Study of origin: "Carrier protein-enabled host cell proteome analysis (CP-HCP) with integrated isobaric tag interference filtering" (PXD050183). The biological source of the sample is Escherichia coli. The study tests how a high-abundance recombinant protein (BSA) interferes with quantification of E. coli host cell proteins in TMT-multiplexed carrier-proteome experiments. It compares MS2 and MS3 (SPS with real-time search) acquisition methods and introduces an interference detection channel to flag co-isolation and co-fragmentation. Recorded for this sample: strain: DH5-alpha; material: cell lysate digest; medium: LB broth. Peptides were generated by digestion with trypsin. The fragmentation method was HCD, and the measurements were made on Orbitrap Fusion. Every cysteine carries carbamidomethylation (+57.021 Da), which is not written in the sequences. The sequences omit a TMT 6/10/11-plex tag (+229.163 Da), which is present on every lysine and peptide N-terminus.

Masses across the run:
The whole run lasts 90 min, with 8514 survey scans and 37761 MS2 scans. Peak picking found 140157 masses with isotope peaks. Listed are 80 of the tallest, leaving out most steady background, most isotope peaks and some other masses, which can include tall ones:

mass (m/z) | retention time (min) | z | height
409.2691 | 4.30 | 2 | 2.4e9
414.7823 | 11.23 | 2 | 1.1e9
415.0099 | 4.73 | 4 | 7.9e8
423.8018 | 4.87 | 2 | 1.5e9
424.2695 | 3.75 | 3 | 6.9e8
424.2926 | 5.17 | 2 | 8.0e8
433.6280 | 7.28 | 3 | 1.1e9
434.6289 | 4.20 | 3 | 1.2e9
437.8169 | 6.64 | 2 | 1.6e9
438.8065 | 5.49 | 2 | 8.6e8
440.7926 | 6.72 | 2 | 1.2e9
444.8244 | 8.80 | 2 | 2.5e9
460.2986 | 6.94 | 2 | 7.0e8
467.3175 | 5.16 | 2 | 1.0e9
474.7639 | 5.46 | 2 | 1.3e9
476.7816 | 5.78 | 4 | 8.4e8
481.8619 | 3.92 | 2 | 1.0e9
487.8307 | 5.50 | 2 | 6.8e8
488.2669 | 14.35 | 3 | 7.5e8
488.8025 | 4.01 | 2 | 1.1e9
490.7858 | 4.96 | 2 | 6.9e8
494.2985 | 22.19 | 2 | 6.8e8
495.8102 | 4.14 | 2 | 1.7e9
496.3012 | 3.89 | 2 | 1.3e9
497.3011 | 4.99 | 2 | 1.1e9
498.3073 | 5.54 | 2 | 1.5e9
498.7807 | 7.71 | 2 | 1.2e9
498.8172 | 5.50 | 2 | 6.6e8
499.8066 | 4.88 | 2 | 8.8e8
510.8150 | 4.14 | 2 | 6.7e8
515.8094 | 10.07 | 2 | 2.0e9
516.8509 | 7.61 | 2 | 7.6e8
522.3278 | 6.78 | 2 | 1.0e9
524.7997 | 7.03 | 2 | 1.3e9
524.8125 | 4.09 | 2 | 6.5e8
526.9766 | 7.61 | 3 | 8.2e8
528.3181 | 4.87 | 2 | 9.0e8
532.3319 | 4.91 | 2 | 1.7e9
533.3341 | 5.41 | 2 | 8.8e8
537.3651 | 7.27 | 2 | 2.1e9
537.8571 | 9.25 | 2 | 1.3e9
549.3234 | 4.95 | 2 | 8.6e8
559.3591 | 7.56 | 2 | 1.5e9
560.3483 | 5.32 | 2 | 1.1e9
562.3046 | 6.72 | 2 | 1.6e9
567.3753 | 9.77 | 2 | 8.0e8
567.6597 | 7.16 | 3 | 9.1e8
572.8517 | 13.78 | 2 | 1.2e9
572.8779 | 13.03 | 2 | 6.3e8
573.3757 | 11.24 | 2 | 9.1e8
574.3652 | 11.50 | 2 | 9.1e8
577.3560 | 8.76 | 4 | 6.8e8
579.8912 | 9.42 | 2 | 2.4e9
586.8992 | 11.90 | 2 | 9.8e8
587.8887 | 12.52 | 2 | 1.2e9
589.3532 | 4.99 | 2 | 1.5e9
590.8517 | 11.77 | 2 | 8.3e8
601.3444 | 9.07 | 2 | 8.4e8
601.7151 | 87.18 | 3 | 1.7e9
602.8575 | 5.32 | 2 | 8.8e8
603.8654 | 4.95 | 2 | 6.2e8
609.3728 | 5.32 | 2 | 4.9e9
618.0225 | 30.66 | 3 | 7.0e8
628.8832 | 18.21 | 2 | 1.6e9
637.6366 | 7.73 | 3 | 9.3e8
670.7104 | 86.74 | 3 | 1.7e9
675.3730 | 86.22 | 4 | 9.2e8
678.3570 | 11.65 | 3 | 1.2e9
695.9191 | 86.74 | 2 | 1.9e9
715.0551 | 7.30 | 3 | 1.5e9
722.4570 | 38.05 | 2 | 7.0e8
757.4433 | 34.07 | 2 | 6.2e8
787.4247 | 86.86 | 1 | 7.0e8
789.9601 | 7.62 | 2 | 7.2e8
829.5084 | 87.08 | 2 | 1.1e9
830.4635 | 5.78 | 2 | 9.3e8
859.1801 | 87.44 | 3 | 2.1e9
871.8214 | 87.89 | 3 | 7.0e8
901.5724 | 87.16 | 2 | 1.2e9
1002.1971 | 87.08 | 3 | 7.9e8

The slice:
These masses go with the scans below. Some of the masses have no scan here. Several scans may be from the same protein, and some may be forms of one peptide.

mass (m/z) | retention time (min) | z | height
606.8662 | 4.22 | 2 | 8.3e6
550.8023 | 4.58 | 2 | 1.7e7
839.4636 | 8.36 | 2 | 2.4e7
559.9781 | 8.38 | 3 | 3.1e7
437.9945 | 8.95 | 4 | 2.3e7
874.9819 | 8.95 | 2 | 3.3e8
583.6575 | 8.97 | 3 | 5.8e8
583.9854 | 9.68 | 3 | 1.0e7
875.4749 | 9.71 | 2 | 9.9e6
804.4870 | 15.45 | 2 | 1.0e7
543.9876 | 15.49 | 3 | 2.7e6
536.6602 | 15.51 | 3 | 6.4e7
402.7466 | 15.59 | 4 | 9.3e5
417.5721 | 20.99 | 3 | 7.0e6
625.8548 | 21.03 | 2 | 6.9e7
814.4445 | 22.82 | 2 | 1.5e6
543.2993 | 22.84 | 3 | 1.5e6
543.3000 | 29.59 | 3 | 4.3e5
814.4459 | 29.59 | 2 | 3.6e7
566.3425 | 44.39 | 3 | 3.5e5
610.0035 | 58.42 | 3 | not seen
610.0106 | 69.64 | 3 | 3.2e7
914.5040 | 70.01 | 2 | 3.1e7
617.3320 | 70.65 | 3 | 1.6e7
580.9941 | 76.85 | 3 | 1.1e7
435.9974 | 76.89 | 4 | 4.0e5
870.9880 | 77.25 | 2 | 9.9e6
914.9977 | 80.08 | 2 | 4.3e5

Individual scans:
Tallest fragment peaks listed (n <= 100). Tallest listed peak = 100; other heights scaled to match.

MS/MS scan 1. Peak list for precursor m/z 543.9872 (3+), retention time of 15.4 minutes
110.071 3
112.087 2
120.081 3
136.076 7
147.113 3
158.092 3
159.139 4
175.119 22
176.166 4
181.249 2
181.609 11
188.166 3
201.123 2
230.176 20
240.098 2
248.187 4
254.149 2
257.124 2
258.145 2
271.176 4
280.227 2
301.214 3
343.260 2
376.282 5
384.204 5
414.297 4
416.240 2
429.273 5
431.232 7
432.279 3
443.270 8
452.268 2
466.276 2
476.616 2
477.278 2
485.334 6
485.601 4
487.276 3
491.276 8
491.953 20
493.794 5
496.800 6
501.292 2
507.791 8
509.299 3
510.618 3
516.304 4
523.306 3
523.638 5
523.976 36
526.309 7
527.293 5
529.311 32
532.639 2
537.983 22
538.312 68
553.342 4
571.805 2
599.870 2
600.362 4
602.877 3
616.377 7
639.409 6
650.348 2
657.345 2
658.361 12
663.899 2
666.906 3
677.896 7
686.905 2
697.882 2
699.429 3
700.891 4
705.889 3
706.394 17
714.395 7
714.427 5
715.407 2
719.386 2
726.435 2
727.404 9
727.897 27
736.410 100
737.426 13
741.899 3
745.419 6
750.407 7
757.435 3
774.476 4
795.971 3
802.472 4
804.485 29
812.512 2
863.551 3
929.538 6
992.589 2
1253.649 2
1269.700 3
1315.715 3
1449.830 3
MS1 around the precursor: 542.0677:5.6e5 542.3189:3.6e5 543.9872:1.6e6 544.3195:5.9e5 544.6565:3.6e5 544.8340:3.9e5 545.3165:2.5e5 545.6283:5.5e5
Leading candidate: none found

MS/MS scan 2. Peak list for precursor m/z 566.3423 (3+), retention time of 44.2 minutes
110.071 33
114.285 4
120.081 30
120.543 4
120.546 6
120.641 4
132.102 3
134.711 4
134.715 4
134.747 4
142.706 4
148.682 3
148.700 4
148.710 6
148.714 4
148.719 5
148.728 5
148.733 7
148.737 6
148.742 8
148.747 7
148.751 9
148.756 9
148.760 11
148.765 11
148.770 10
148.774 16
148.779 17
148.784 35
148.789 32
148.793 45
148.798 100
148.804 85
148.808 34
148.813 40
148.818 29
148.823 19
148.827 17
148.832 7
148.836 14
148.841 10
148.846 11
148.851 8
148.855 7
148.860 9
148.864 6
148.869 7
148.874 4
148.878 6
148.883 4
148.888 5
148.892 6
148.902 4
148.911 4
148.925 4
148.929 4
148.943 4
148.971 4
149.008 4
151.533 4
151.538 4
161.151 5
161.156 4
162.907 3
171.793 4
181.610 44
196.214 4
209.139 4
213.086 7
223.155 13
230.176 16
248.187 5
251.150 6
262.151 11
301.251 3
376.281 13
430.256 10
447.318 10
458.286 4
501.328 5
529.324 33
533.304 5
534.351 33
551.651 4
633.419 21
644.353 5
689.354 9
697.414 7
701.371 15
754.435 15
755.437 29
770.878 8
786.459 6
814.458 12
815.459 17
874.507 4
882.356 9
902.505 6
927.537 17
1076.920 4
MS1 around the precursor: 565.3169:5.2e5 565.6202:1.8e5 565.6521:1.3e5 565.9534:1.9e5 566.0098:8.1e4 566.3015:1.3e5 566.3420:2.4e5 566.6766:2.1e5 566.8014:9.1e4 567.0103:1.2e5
Leading candidate: IDADGILHVSAK, probability 99%
Fragment annotation:
y1 376.281
y2 447.318
y3 534.351
y4 633.419
b2 458.286
b3 529.324
b4 644.353
b5 701.371
b6 814.458
b7 927.537
a3 501.328
a6 786.459
imm. H 110.071

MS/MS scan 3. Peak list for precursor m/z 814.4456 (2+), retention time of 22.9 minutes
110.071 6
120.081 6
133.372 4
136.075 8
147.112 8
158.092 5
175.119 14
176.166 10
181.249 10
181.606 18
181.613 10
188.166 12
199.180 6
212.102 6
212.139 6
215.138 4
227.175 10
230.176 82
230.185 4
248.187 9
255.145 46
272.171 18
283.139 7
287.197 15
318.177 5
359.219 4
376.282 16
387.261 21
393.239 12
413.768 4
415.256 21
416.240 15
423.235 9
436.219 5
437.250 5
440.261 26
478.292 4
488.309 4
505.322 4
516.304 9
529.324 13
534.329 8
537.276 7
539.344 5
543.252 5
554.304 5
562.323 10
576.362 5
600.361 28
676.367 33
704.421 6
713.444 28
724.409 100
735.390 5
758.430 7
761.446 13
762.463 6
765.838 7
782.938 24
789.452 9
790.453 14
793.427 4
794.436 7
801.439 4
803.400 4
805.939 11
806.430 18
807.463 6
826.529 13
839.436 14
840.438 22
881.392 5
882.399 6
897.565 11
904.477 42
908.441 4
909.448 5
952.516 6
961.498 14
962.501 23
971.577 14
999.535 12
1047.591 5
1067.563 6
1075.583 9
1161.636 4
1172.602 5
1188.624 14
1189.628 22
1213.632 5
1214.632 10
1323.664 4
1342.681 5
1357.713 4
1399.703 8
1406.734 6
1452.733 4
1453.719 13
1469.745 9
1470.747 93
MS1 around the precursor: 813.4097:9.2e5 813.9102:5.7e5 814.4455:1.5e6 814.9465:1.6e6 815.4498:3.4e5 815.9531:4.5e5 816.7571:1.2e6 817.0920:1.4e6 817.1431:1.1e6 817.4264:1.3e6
Leading candidate: GQFNLDGINPAPR, probability 99%
Fragment annotation:
y1 175.119
y2 272.171
y4 440.261
y5 554.304
y7 724.409
y8 839.436
y9 952.516
y11 1213.632
b2 415.256
b3 562.323
b4 676.367
b5 789.452
b6 904.477
b7 961.498
b9 1188.624
y1-NH3 158.092
y2-NH3 255.145
y4-NH3 423.235
y5-NH3 537.276
y12-H2O 1323.664
a2 387.261
a3 534.329
a5 761.446
p-NH3++ 805.939
NPA internal 283.139
imm. F 120.081

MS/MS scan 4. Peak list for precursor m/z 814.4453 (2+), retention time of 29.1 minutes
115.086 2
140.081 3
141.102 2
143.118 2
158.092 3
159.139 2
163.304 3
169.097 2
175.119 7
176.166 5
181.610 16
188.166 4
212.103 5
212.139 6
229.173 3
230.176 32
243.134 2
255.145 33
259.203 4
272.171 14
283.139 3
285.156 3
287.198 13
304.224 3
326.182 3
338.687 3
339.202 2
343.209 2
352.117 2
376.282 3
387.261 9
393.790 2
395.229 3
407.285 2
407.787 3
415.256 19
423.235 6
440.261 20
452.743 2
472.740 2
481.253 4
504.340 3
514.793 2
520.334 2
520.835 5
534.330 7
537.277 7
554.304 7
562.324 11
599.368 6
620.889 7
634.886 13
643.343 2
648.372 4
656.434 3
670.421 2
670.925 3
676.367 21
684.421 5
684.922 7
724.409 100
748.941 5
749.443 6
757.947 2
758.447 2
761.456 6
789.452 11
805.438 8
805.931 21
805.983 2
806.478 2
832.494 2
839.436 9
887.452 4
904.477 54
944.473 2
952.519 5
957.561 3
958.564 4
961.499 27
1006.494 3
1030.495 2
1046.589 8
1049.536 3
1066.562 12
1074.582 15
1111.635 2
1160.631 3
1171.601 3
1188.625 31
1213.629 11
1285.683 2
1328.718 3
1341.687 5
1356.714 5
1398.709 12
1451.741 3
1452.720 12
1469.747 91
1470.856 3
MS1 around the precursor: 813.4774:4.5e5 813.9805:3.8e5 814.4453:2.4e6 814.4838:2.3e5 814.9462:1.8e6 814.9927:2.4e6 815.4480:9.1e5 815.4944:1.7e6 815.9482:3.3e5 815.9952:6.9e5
The same precursor as scan 3, but 6 min later. Shared peaks include scan 3's y1, y2, y4, y5, y7, y8, y9 and y11.
Leading candidate: GQFNLDGINPAPR, probability 99%
Fragment annotation:
y1 175.119
y2 272.171
y3 343.209
y4 440.261
y5 554.304
y7 724.409
y8 839.436
y9 952.519
y10 1066.562
y11 1213.629
y12 1341.687
b2 415.256
b3 562.324
b4 676.367
b5 789.452
b6 904.477
b7 961.499
b8 1074.582
b9 1188.625
b10 1285.683
b11 1356.714
y1-NH3 158.092
y2-NH3 255.145
y3-NH3 326.182
y4-NH3 423.235
y5-NH3 537.277
y10-NH3 1049.536
b6-NH3 887.452
b7-NH3 944.473
b9-NH3 1171.601
a2 387.261
a3 534.330
a5 761.456
a8 1046.589
a9 1160.631
a11 1328.718
p-H2O++ 805.438
p-NH3++ 805.931
PA-CO internal 141.102
PA internal 169.097
NP internal 212.103
NPA internal 283.139
GIN internal 285.156

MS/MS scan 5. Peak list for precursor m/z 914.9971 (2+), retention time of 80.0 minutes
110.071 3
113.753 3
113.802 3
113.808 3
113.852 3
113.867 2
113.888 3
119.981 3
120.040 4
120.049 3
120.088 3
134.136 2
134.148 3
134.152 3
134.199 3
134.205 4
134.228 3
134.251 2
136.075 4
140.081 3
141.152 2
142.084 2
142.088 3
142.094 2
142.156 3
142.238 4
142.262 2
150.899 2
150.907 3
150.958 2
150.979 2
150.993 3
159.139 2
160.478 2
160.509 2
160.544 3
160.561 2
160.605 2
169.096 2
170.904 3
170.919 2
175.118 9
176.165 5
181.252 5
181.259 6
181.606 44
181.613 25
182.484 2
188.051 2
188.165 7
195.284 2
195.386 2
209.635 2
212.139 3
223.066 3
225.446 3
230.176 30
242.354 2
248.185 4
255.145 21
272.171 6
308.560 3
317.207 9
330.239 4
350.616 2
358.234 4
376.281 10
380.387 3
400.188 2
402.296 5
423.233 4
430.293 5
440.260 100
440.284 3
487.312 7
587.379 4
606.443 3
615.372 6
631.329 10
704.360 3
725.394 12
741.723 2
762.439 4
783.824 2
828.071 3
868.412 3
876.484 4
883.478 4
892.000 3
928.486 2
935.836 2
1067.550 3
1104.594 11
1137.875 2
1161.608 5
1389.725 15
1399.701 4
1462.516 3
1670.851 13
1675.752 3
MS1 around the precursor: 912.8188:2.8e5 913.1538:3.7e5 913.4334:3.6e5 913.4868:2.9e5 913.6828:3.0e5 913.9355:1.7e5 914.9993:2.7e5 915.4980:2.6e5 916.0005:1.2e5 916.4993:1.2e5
Compared with scan 3, the neutral mass is about 201.10 Da heavier. The peaks in common include that scan's y1, y2 and y4. Moved by the same mass: that scan's b9 to 1389.725 (b11 here).
Leading candidate: SLGQFNLDGIN[Deamidated]PAPR, probability 99%
Fragment annotation:
y1 175.118
y2 272.171
y4 440.260
y7 725.394
y10 1067.550
y13 1399.701
b1 317.207
b2 430.293
b3 487.312
b4 615.372
b5 762.439
b6 876.484
b8 1104.594
b9 1161.608
b11 1389.725
y2-NH3 255.145
y4-NH3 423.233
a2 402.296

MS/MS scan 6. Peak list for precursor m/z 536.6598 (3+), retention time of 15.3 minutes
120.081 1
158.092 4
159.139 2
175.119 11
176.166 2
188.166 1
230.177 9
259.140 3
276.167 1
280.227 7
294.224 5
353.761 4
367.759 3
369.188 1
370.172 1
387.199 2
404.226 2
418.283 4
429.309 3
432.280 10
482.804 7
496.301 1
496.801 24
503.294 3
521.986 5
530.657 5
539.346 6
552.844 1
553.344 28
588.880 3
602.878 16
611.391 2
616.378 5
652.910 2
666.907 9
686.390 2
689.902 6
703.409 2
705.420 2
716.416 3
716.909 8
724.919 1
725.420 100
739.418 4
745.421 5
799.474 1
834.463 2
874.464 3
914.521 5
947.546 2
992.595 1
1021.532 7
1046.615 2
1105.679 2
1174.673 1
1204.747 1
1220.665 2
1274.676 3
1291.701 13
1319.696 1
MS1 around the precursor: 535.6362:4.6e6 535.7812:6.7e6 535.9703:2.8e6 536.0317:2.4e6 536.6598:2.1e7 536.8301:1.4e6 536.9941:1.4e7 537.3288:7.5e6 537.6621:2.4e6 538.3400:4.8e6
Leading candidate: KFEELVQTR, probability 99%
Fragment annotation:
y1 175.119
y2 276.167
y3 404.226
y4 503.294
y5 616.378
y6 745.421
y7 874.464
y8 1021.532
b1++ 294.224
b2++ 367.759
b3++ 432.280
b4 992.595
b4++ 496.801
b5 1105.679
b5++ 553.344
b6 1204.747
b6++ 602.878
b7++ 666.907
y1-NH3 158.092
y2-NH3 259.140
y3-NH3 387.199
p-H2O+++ 530.657
imm. F 120.081

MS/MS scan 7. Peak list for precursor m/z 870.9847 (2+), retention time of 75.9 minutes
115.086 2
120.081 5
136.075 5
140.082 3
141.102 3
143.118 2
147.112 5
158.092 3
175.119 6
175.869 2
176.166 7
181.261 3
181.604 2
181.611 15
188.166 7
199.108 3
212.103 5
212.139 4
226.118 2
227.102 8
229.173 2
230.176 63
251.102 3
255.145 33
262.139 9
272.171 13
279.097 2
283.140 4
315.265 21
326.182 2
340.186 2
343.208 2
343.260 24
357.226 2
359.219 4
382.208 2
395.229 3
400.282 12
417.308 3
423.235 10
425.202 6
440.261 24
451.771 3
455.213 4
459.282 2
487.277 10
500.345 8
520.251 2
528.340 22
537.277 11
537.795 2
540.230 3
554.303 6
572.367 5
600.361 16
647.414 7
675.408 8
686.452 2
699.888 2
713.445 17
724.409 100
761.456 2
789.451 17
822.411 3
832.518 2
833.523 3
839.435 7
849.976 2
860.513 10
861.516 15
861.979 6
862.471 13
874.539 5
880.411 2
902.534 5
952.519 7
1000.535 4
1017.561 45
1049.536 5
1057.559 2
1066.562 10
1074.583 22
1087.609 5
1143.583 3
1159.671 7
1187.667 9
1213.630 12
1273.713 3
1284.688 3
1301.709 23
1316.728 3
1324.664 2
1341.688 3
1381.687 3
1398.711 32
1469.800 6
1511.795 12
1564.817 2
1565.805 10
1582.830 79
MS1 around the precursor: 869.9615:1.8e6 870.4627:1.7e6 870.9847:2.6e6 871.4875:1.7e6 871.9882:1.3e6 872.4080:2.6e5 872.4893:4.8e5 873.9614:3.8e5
Relative to scan 3, this peptide measures about 113.08 Da heavier. Shared peaks include scan 3's y1, y2, y4, y5, y7, y8, y9 and y11. Shifted by that mass: scan 3's b3 to 675.408 (b4 here), b4 to 789.451 (b5 here), b5 to 902.534 (b6 here), b6 to 1017.561 (b7 here), b7 to 1074.583 (b8 here).
Leading candidate: LGQFNLDGINPAPR, probability 99%
Fragment annotation:
y1 175.119
y2 272.171
y3 343.208
y4 440.261
y5 554.303
y7 724.409
y8 839.435
y9 952.519
y10 1066.562
y11 1213.630
y12 1341.688
y13 1398.711
b4 675.408
b5 789.451
b6 902.534
b7 1017.561
b8 1074.583
b9 1187.667
b10 1301.709
b12 1469.800
y1-NH3 158.092
y2-NH3 255.145
y3-NH3 326.182
y4-NH3 423.235
y5-NH3 537.277
y8-NH3 822.411
y10-NH3 1049.536
y12-NH3 1324.664
y13-NH3 1381.687
b7-NH3 1000.535
b8-NH3 1057.559
b10-NH3 1284.688
a5 761.456
a6 874.539
a9 1159.671
a10 1273.713
p-H2O++ 861.979
p-NH3++ 862.471
NP internal 212.103
NPA internal 283.140
GINP internal 382.208
imm. F 120.081

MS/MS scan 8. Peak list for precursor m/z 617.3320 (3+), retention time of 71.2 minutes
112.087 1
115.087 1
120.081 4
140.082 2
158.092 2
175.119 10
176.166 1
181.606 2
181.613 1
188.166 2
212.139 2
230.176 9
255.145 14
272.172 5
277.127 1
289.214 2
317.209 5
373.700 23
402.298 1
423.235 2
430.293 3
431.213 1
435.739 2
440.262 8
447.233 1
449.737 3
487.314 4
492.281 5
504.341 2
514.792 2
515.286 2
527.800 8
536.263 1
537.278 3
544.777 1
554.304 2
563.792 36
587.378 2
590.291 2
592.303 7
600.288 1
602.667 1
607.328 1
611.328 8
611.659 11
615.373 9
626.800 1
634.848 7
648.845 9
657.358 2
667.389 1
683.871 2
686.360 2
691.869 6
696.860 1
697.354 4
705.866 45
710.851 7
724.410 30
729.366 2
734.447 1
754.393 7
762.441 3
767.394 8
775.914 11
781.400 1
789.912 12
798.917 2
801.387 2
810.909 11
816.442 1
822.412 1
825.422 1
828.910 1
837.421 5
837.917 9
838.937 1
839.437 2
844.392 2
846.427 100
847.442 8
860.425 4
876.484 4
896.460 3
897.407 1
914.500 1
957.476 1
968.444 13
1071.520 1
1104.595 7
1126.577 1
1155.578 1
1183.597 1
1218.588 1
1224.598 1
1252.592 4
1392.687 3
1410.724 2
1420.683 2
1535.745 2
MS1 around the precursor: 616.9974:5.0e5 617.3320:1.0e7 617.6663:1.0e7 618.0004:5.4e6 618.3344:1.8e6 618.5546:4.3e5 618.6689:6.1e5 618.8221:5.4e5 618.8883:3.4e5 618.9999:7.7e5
Compared with scan 5, this peptide measures about 20.99 Da heavier. Recurring here: scan 5's b2, b3, b4, b5, b6, y1, y2 and y4. Moved by the same mass: scan 5's b11 to 1410.724, y13 to 1420.683.
Leading candidate: SLGQFNLDGINPAPR + a sodium ion in place of a proton (+21.982 Da) (site open), probability 90%
Fragment annotation:
y1 175.119
y2 272.172
y4 440.262
y5 554.304
y6 667.389
y7 724.410
y8++ 431.213
y10++ 544.777
y13 1420.683
y13++ 710.851
y14++ 767.394
b2 430.293
b3 487.314
b4 615.373
b5 762.441
b6 876.484
b8 1126.577
b9 1183.597
b11 1410.724
y1-NH3 158.092
y2-NH3 255.145
y4-NH3 423.235
y5-NH3 537.278
y8-NH3 844.392
y9-NH3 957.476
y10-NH3 1071.520
y10-NH3++ 536.263
y11-NH3 1218.588
a2 402.298
p-H2O+++ 611.328
p-NH3+++ 611.659
imm. R-NH3 112.087
imm. F 120.081

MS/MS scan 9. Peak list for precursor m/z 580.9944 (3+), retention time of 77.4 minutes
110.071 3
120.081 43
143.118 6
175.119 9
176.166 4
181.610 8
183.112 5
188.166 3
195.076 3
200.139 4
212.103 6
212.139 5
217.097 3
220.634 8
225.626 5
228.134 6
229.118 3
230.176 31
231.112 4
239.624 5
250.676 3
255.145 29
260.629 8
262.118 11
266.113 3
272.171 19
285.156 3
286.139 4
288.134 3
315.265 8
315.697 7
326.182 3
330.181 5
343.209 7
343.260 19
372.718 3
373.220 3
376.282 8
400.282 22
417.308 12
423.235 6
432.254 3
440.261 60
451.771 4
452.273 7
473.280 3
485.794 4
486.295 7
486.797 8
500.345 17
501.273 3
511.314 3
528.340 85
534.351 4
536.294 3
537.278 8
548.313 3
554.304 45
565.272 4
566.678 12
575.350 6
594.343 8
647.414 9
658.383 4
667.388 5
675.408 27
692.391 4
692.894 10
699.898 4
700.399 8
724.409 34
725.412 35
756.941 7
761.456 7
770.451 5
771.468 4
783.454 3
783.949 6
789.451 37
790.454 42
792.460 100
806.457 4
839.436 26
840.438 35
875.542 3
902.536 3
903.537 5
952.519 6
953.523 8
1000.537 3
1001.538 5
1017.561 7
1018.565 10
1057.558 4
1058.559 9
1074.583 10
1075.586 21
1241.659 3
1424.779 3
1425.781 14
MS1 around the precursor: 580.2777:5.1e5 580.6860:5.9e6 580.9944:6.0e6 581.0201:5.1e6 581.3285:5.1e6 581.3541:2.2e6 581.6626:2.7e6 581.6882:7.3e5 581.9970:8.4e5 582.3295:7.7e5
Same neutral mass as scan 7, in a different charge state, but 2 min later. The peaks in common include scan 7's y1, y2, y3, y4, y5, y7, y8 and y9.
Leading candidate: LGQFNLDGINPAPR, probability 99%
Fragment annotation:
y1 175.119
y2 272.171
y3 343.209
y4 440.261
y4++ 220.634
y5 554.304
y6 667.388
y7 724.409
y8 839.436
y9 952.519
b4 675.408
b5 789.451
b6 902.536
b7 1017.561
b8 1074.583
y2-NH3 255.145
y3-NH3 326.182
y4-NH3 423.235
y5-NH3 537.278
b7-NH3 1000.537
b8-NH3 1057.558
NL-CO internal 200.139
NP internal 212.103
NL internal 228.134
LD internal 229.118
FN internal 262.118
GIN internal 285.156
LDG internal 286.139
imm. F 120.081

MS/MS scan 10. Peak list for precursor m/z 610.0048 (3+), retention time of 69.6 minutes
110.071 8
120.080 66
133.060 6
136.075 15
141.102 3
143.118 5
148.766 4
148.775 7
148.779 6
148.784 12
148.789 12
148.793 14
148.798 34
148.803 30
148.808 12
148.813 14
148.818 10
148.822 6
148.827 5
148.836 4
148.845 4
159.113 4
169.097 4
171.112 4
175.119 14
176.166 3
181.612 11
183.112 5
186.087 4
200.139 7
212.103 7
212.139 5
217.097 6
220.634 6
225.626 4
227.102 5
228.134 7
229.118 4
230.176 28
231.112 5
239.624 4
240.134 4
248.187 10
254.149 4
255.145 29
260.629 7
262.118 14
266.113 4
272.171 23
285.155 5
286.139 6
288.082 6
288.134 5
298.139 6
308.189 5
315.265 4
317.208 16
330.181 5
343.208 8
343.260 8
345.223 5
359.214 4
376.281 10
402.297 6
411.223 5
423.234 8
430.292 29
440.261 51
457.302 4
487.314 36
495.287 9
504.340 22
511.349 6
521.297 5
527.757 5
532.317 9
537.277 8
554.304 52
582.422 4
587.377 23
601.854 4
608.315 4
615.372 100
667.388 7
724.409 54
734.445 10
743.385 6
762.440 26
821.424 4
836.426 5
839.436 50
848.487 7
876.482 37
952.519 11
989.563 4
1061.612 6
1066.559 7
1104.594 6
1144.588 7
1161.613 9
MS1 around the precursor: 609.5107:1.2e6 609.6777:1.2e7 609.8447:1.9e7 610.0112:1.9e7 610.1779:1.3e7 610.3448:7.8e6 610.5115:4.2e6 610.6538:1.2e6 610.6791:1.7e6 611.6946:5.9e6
Compared with scan 5, the neutral mass is about 0.99 Da lighter. Shared peaks include scan 5's b4, b5, b6, b8, b9, y1, y2 and y4. Shifted by that mass: scan 5's y7 to 724.409, y10 to 1066.559.
Leading candidate: SLGQFNLDGINPAPR, probability 99%
Fragment annotation:
y1 175.119
y2 272.171
y3 343.208
y4 440.261
y4++ 220.634
y5 554.304
y6 667.388
y7 724.409
y8 839.436
y9 952.519
y10 1066.559
b2 430.292
b3 487.314
b4 615.372
b5 762.440
b6 876.482
b7 989.563
b8 1104.594
b9 1161.613
y2-NH3 255.145
y4-NH3 423.234
y5-NH3 537.277
y8-H2O 821.424
y8-H2O++ 411.223
b9-NH3 1144.588
a2 402.297
a6 848.487
PA-CO internal 141.102
LG-CO internal 143.118
PA internal 169.097
LG internal 171.112
GQ internal 186.087
NL-CO internal 200.139
NP internal 212.103
NL internal 228.134
LD internal 229.118
FN internal 262.118
GIN internal 285.155
LDG internal 286.139
imm. F 120.080

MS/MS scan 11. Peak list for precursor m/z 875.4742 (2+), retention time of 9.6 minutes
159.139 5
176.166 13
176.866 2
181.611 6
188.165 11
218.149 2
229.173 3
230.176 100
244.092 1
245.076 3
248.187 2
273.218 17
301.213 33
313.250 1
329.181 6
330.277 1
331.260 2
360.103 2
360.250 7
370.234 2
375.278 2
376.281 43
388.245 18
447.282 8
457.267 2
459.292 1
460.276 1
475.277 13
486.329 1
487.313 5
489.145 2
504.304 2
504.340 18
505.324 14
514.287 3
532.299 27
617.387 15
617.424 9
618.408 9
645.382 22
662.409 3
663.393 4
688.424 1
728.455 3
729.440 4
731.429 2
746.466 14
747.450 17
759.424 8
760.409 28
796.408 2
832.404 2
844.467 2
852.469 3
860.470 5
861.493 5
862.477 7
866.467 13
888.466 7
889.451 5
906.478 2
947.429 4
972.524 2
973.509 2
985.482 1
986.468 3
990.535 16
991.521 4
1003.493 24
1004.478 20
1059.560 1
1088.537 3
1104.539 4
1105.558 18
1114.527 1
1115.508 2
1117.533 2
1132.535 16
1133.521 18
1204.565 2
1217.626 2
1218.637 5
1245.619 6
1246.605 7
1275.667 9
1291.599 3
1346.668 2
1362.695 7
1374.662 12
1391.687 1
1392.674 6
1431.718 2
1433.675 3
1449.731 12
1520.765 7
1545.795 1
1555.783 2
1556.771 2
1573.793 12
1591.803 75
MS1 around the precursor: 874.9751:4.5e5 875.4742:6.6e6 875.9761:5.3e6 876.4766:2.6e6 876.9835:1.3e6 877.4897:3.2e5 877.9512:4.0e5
Leading candidate: ASSGLN[Deamidated]EDEIQK, probability 90%
Fragment annotation:
y1 376.281
y2 504.340
y3 617.424
y4 746.466
y5 861.493
y6 990.535
y7 1105.558
y8 1218.637
y9 1275.667
y10 1362.695
y11 1449.731
b1 301.213
b2 388.245
b3 475.277
b4 532.299
b5 645.382
b6 760.409
b7 889.451
b8 1004.478
b9 1133.521
b10 1246.605
b11 1374.662
y2-H2O 486.329
y2-NH3 487.313
y4-H2O 728.455
y4-NH3 729.440
y5-NH3 844.467
y6-H2O 972.524
y6-NH3 973.509
y7-NH3 1088.537
y11-H2O 1431.718
b2-H2O 370.234
b3-H2O 457.267
b4-H2O 514.287
b8-H2O 986.468
b9-H2O 1115.508
a1 273.218
a2 360.250
a3 447.282
a4 504.304
a5 617.387
a11 1346.668
p-H2O++ 866.467
N[Deamidated]E internal 245.076
N[Deamidated]ED internal 360.103
N[Deamidated]EDE internal 489.145

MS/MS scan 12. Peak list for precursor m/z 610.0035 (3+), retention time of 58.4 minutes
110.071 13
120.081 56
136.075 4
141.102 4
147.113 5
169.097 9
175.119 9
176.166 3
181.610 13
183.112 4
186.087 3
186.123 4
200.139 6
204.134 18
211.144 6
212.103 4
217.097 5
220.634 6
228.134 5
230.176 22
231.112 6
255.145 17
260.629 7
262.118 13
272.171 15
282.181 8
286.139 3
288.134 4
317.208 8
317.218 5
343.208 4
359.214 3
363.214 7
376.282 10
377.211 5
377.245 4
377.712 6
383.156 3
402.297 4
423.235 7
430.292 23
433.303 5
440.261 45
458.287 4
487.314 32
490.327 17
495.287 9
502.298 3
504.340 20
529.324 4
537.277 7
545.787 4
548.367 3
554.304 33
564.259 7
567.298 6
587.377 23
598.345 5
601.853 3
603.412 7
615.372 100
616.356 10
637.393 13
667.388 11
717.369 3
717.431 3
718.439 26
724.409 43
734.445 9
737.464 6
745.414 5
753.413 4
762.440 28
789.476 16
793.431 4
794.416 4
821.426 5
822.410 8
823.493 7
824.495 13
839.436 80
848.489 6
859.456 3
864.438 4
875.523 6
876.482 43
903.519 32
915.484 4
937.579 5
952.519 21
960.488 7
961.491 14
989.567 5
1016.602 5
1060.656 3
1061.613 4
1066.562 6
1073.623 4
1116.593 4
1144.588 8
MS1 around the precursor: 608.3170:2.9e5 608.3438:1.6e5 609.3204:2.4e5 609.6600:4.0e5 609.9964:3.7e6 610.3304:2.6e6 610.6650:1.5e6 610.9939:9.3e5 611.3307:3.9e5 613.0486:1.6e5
The same precursor as scan 10, but 11 min earlier. The peaks in common include that scan's y4, y4++, y5, y6, y7, y8, y9 and y10.
Leading candidate: SLGQFNLDGINPAPR, probability 99%
Fragment annotation:
y1 175.119
y2 272.171
y3 343.208
y4 440.261
y4++ 220.634
y5 554.304
y6 667.388
y7 724.409
y8 839.436
y9 952.519
y10 1066.562
b4 615.372
b5 762.440
b6 876.482
b7 989.567
y2-NH3 255.145
y4-NH3 423.235
y5-NH3 537.277
y8-H2O 821.426
y8-NH3 822.410
b4-NH3 598.345
b5-NH3 745.414
b6-NH3 859.456
b9-NH3 1144.588
PA-CO internal 141.102
PA internal 169.097
GQ internal 186.087
NL-CO internal 200.139
NP internal 212.103
NL internal 228.134
FN internal 262.118
LDG internal 286.139
imm. F 120.081

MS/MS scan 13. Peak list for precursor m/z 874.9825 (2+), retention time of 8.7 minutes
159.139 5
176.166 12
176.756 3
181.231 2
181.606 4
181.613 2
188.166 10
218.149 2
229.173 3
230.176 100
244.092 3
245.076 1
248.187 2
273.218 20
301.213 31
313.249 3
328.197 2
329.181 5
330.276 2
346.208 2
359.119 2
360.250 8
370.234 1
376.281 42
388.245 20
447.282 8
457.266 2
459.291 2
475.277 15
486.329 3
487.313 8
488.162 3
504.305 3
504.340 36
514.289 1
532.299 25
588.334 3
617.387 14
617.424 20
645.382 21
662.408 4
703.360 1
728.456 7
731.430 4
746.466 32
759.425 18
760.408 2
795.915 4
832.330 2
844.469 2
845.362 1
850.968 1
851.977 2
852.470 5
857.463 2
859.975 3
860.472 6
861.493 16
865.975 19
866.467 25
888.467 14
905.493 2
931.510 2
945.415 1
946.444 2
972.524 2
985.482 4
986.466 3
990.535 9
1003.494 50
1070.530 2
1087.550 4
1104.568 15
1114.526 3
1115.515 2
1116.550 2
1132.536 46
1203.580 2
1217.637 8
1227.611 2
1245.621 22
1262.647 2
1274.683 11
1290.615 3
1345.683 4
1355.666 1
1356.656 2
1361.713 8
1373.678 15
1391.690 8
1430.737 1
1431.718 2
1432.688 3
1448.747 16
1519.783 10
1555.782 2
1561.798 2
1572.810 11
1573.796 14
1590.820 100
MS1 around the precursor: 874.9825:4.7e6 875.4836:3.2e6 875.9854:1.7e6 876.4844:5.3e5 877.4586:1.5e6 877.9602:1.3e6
Compared with scan 11, the neutral mass is about 0.98 Da lighter. Recurring here: that scan's b4, b5, y1, y2, y3, y4, y5 and y6. Moved by the same mass: scan 11's b6 to 759.425, b7 to 888.467, b8 to 1003.494, b9 to 1132.536, b10 to 1245.621.
Leading candidate: ASSGLNEDEIQK, probability 99%
Fragment annotation:
y1 376.281
y2 504.340
y3 617.424
y4 746.466
y5 861.493
y6 990.535
y7 1104.568
y9 1274.683
y10 1361.713
y11 1448.747
b1 301.213
b2 388.245
b3 475.277
b4 532.299
b5 645.382
b6 759.425
b7 888.467
b8 1003.494
b9 1132.536
b10 1245.621
b11 1373.678
y2-H2O 486.329
y2-NH3 487.313
y4-H2O 728.456
y5-NH3 844.469
y6-H2O 972.524
y7-NH3 1087.550
y11-H2O 1430.737
y11-NH3 1431.718
b2-H2O 370.234
b3-H2O 457.266
b4-H2O 514.289
b8-H2O 985.482
b8-NH3 986.466
b9-H2O 1114.526
b9-NH3 1115.515
b10-H2O 1227.611
b11-H2O 1355.666
b11-NH3 1356.656
a1 273.218
a2 360.250
a3 447.282
a5 617.387
a6 731.430
a7 860.472
a11 1345.683
p-H2O++ 865.975
p-NH3++ 866.467
NE internal 244.092
ED internal 245.076
NED internal 359.119
NEDE internal 488.162

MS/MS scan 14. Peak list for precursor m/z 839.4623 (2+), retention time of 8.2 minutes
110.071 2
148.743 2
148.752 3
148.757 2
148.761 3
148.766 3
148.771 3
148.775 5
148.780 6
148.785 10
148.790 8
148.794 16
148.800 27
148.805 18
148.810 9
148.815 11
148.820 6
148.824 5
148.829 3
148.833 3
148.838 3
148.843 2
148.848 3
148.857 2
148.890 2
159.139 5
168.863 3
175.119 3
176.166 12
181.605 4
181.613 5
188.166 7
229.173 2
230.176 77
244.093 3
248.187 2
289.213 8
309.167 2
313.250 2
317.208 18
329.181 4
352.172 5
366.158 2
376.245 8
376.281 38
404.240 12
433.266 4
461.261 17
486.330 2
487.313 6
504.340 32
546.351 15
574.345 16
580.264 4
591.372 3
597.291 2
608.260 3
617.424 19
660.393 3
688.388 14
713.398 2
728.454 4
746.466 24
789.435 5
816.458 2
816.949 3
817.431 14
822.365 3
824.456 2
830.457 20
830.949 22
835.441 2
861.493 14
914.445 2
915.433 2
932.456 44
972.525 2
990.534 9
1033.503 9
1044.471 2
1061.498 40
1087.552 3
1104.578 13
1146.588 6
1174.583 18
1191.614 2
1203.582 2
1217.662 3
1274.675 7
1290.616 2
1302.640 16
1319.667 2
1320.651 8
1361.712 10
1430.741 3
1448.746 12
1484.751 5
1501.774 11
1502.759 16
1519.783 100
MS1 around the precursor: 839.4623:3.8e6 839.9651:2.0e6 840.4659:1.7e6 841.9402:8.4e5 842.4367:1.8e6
Relative to scan 13, the neutral mass is about 71.04 Da lighter. Shared peaks include scan 13's y2, y3, y4, y5, y6, y7, y9 and y10. Shifted by that mass: that scan's b2 to 317.208 (b1 here), b3 to 404.240 (b2 here), b4 to 461.261 (b3 here), b5 to 574.345 (b4 here), b6 to 688.388 (b5 here).
Leading candidate: SSGLNEDEIQK, probability 99%
Fragment annotation:
y1 376.281
y2 504.340
y3 617.424
y4 746.466
y5 861.493
y6 990.534
y7 1104.578
y8 1217.662
y9 1274.675
y10 1361.712
b1 317.208
b2 404.240
b3 461.261
b4 574.345
b5 688.388
b6 817.431
b7 932.456
b8 1061.498
b9 1174.583
b10 1302.640
y2-H2O 486.330
y2-NH3 487.313
y4-H2O 728.454
y6-H2O 972.525
y7-NH3 1087.552
b7-H2O 914.445
b7-NH3 915.433
b8-NH3 1044.471
a1 289.213
a2 376.245
a3 433.266
a4 546.351
a5 660.393
a6 789.435
a8 1033.503
a9 1146.588
p-H2O++ 830.457
p-NH3++ 830.949
NE internal 244.093

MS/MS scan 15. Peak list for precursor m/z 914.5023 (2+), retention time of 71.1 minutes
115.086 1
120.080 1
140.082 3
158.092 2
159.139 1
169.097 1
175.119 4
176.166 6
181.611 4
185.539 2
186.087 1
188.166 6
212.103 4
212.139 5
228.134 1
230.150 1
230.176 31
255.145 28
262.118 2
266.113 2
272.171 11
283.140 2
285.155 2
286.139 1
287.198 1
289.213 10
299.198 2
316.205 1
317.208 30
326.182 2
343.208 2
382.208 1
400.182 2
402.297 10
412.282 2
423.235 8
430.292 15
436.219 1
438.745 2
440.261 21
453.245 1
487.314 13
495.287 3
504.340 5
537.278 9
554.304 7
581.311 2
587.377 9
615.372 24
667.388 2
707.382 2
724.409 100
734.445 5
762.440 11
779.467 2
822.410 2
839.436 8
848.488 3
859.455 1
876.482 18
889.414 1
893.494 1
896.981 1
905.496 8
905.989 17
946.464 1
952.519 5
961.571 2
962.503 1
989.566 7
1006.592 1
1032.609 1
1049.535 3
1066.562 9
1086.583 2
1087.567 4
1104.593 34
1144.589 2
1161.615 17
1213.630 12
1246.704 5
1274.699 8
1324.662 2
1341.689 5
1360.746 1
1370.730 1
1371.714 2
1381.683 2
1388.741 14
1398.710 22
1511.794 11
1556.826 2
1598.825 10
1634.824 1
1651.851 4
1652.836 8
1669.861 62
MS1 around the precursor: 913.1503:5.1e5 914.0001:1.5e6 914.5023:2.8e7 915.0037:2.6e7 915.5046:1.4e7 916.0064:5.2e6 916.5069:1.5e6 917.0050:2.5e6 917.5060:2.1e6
The same neutral mass as scan 12, in a different charge state, but 13 min later. Recurring here: scan 12's y3, y4, y5, y6, y7, y8, y9 and y10.
Leading candidate: SLGQFNLDGINPAPR, probability 99%
Fragment annotation:
y1 175.119
y2 272.171
y3 343.208
y4 440.261
y5 554.304
y6 667.388
y7 724.409
y8 839.436
y9 952.519
y10 1066.562
y11 1213.630
y12 1341.689
y13 1398.710
y14 1511.794
b4 615.372
b5 762.440
b6 876.482
b7 989.566
b8 1104.593
b9 1161.615
b10 1274.699
b11 1388.741
b13 1556.826
y1-NH3 158.092
y2-NH3 255.145
y3-NH3 326.182
y4-NH3 423.235
y5-NH3 537.278
y7-NH3 707.382
y8-NH3 822.410
y10-NH3 1049.535
y12-NH3 1324.662
y13-NH3 1381.683
b6-NH3 859.455
b8-H2O 1086.583
b8-NH3 1087.567
b9-NH3 1144.589
b11-H2O 1370.730
b11-NH3 1371.714
a7 961.571
a10 1246.704
a11 1360.746
p-H2O++ 905.496
p-NH3++ 905.989
PA internal 169.097
GQ internal 186.087
NP internal 212.103
NL internal 228.134
FN internal 262.118
NPA internal 283.140
GIN internal 285.155
LDG internal 286.139
GINP internal 382.208
NLDG internal 400.182
imm. F 120.080

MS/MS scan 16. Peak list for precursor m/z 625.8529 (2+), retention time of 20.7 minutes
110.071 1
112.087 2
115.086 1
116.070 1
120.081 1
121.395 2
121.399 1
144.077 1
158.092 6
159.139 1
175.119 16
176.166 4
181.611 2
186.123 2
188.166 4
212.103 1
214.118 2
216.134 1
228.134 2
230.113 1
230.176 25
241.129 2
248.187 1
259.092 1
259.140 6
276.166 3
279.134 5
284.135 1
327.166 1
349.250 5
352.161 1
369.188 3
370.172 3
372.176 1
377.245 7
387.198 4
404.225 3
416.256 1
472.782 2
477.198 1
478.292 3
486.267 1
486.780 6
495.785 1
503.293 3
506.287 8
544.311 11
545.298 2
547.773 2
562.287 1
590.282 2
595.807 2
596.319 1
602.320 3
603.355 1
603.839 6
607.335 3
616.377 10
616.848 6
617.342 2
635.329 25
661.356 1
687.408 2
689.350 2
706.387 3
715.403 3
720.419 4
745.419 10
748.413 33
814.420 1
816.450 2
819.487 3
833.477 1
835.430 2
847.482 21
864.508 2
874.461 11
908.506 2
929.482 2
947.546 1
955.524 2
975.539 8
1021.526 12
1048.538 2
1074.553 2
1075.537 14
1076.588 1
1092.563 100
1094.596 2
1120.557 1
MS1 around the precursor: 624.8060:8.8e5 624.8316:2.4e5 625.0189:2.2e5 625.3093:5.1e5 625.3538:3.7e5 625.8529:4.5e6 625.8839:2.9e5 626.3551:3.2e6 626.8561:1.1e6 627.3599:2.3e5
Relative to scan 6, this peptide measures about 357.27 Da lighter. The peaks in common include scan 6's y1, y2, y3, y4, y5, y6 and y7. Moved by the same mass: scan 6's b4 to 635.329 (b3 here), b5 to 748.413 (b4 here), b6 to 847.482 (b5 here).
Leading candidate: FEELVQTR, probability 99%
Fragment annotation:
y1 175.119
y2 276.166
y3 404.225
y4 503.293
y5 616.377
y6 745.419
y7 874.461
b1 377.245
b2 506.287
b3 635.329
b4 748.413
b5 847.482
b6 975.539
b7 1076.588
y1-NH3 158.092
y2-NH3 259.140
y3-NH3 387.198
y4-NH3 486.267
a1 349.250
a2 478.292
a3 607.335
a4 720.419
a5 819.487
a6 947.546
p-H2O++ 616.848
p-NH3++ 617.342
QT-H2O internal 212.103
VQ internal 228.134
QT internal 230.113
EE internal 259.092
EEL internal 372.176
imm. R-NH3 112.087
imm. F 120.081

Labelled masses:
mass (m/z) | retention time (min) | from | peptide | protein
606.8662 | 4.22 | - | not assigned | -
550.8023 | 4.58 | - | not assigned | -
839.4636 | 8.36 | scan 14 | SSGLNEDEIQK | dnaK
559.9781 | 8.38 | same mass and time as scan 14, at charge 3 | SSGLNEDEIQK | dnaK
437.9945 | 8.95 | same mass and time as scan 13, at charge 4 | ASSGLNEDEIQK | dnaK
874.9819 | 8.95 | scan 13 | ASSGLNEDEIQK | dnaK
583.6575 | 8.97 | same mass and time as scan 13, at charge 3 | ASSGLNEDEIQK | dnaK
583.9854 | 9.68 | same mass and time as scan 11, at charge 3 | ASSGLN[Deamidated]EDEIQK | dnaK
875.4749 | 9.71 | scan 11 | ASSGLN[Deamidated]EDEIQK | dnaK
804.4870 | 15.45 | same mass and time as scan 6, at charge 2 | KFEELVQTR | dnaK
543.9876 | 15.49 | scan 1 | not assigned | -
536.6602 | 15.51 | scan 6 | KFEELVQTR | dnaK
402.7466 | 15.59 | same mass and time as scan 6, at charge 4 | KFEELVQTR | dnaK
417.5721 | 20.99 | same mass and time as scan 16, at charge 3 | FEELVQTR | dnaK
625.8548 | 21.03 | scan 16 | FEELVQTR | dnaK
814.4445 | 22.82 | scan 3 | GQFNLDGINPAPR | dnaK
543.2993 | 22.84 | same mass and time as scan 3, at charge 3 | GQFNLDGINPAPR | dnaK
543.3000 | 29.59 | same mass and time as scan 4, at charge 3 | GQFNLDGINPAPR | dnaK
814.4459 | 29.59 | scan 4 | GQFNLDGINPAPR | dnaK
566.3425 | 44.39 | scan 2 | IDADGILHVSAK | dnaK
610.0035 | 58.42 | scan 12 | SLGQFNLDGINPAPR | dnaK
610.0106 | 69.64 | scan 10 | SLGQFNLDGINPAPR | dnaK
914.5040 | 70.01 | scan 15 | SLGQFNLDGINPAPR | dnaK
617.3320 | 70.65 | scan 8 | SLGQFNLDGINPAPR with a sodium ion in place of a proton (+21.982 Da) (unlocalised) | dnaK
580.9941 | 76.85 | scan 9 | LGQFNLDGINPAPR | dnaK
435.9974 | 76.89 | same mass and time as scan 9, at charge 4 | LGQFNLDGINPAPR | dnaK
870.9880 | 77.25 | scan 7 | LGQFNLDGINPAPR | dnaK
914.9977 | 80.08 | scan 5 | SLGQFNLDGIN[Deamidated]PAPR | dnaK

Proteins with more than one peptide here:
- Scans 2, 3, 4, 5, 6, 7, 8, 9, 10, 11, 12, 13, 14, 15 and 16: 8 peptides of Chaperone protein DnaK (dnaK, P0A6Z0). These scans cover residues 453-467, 478-489, 503-514 and 528-536 of its 638 residues.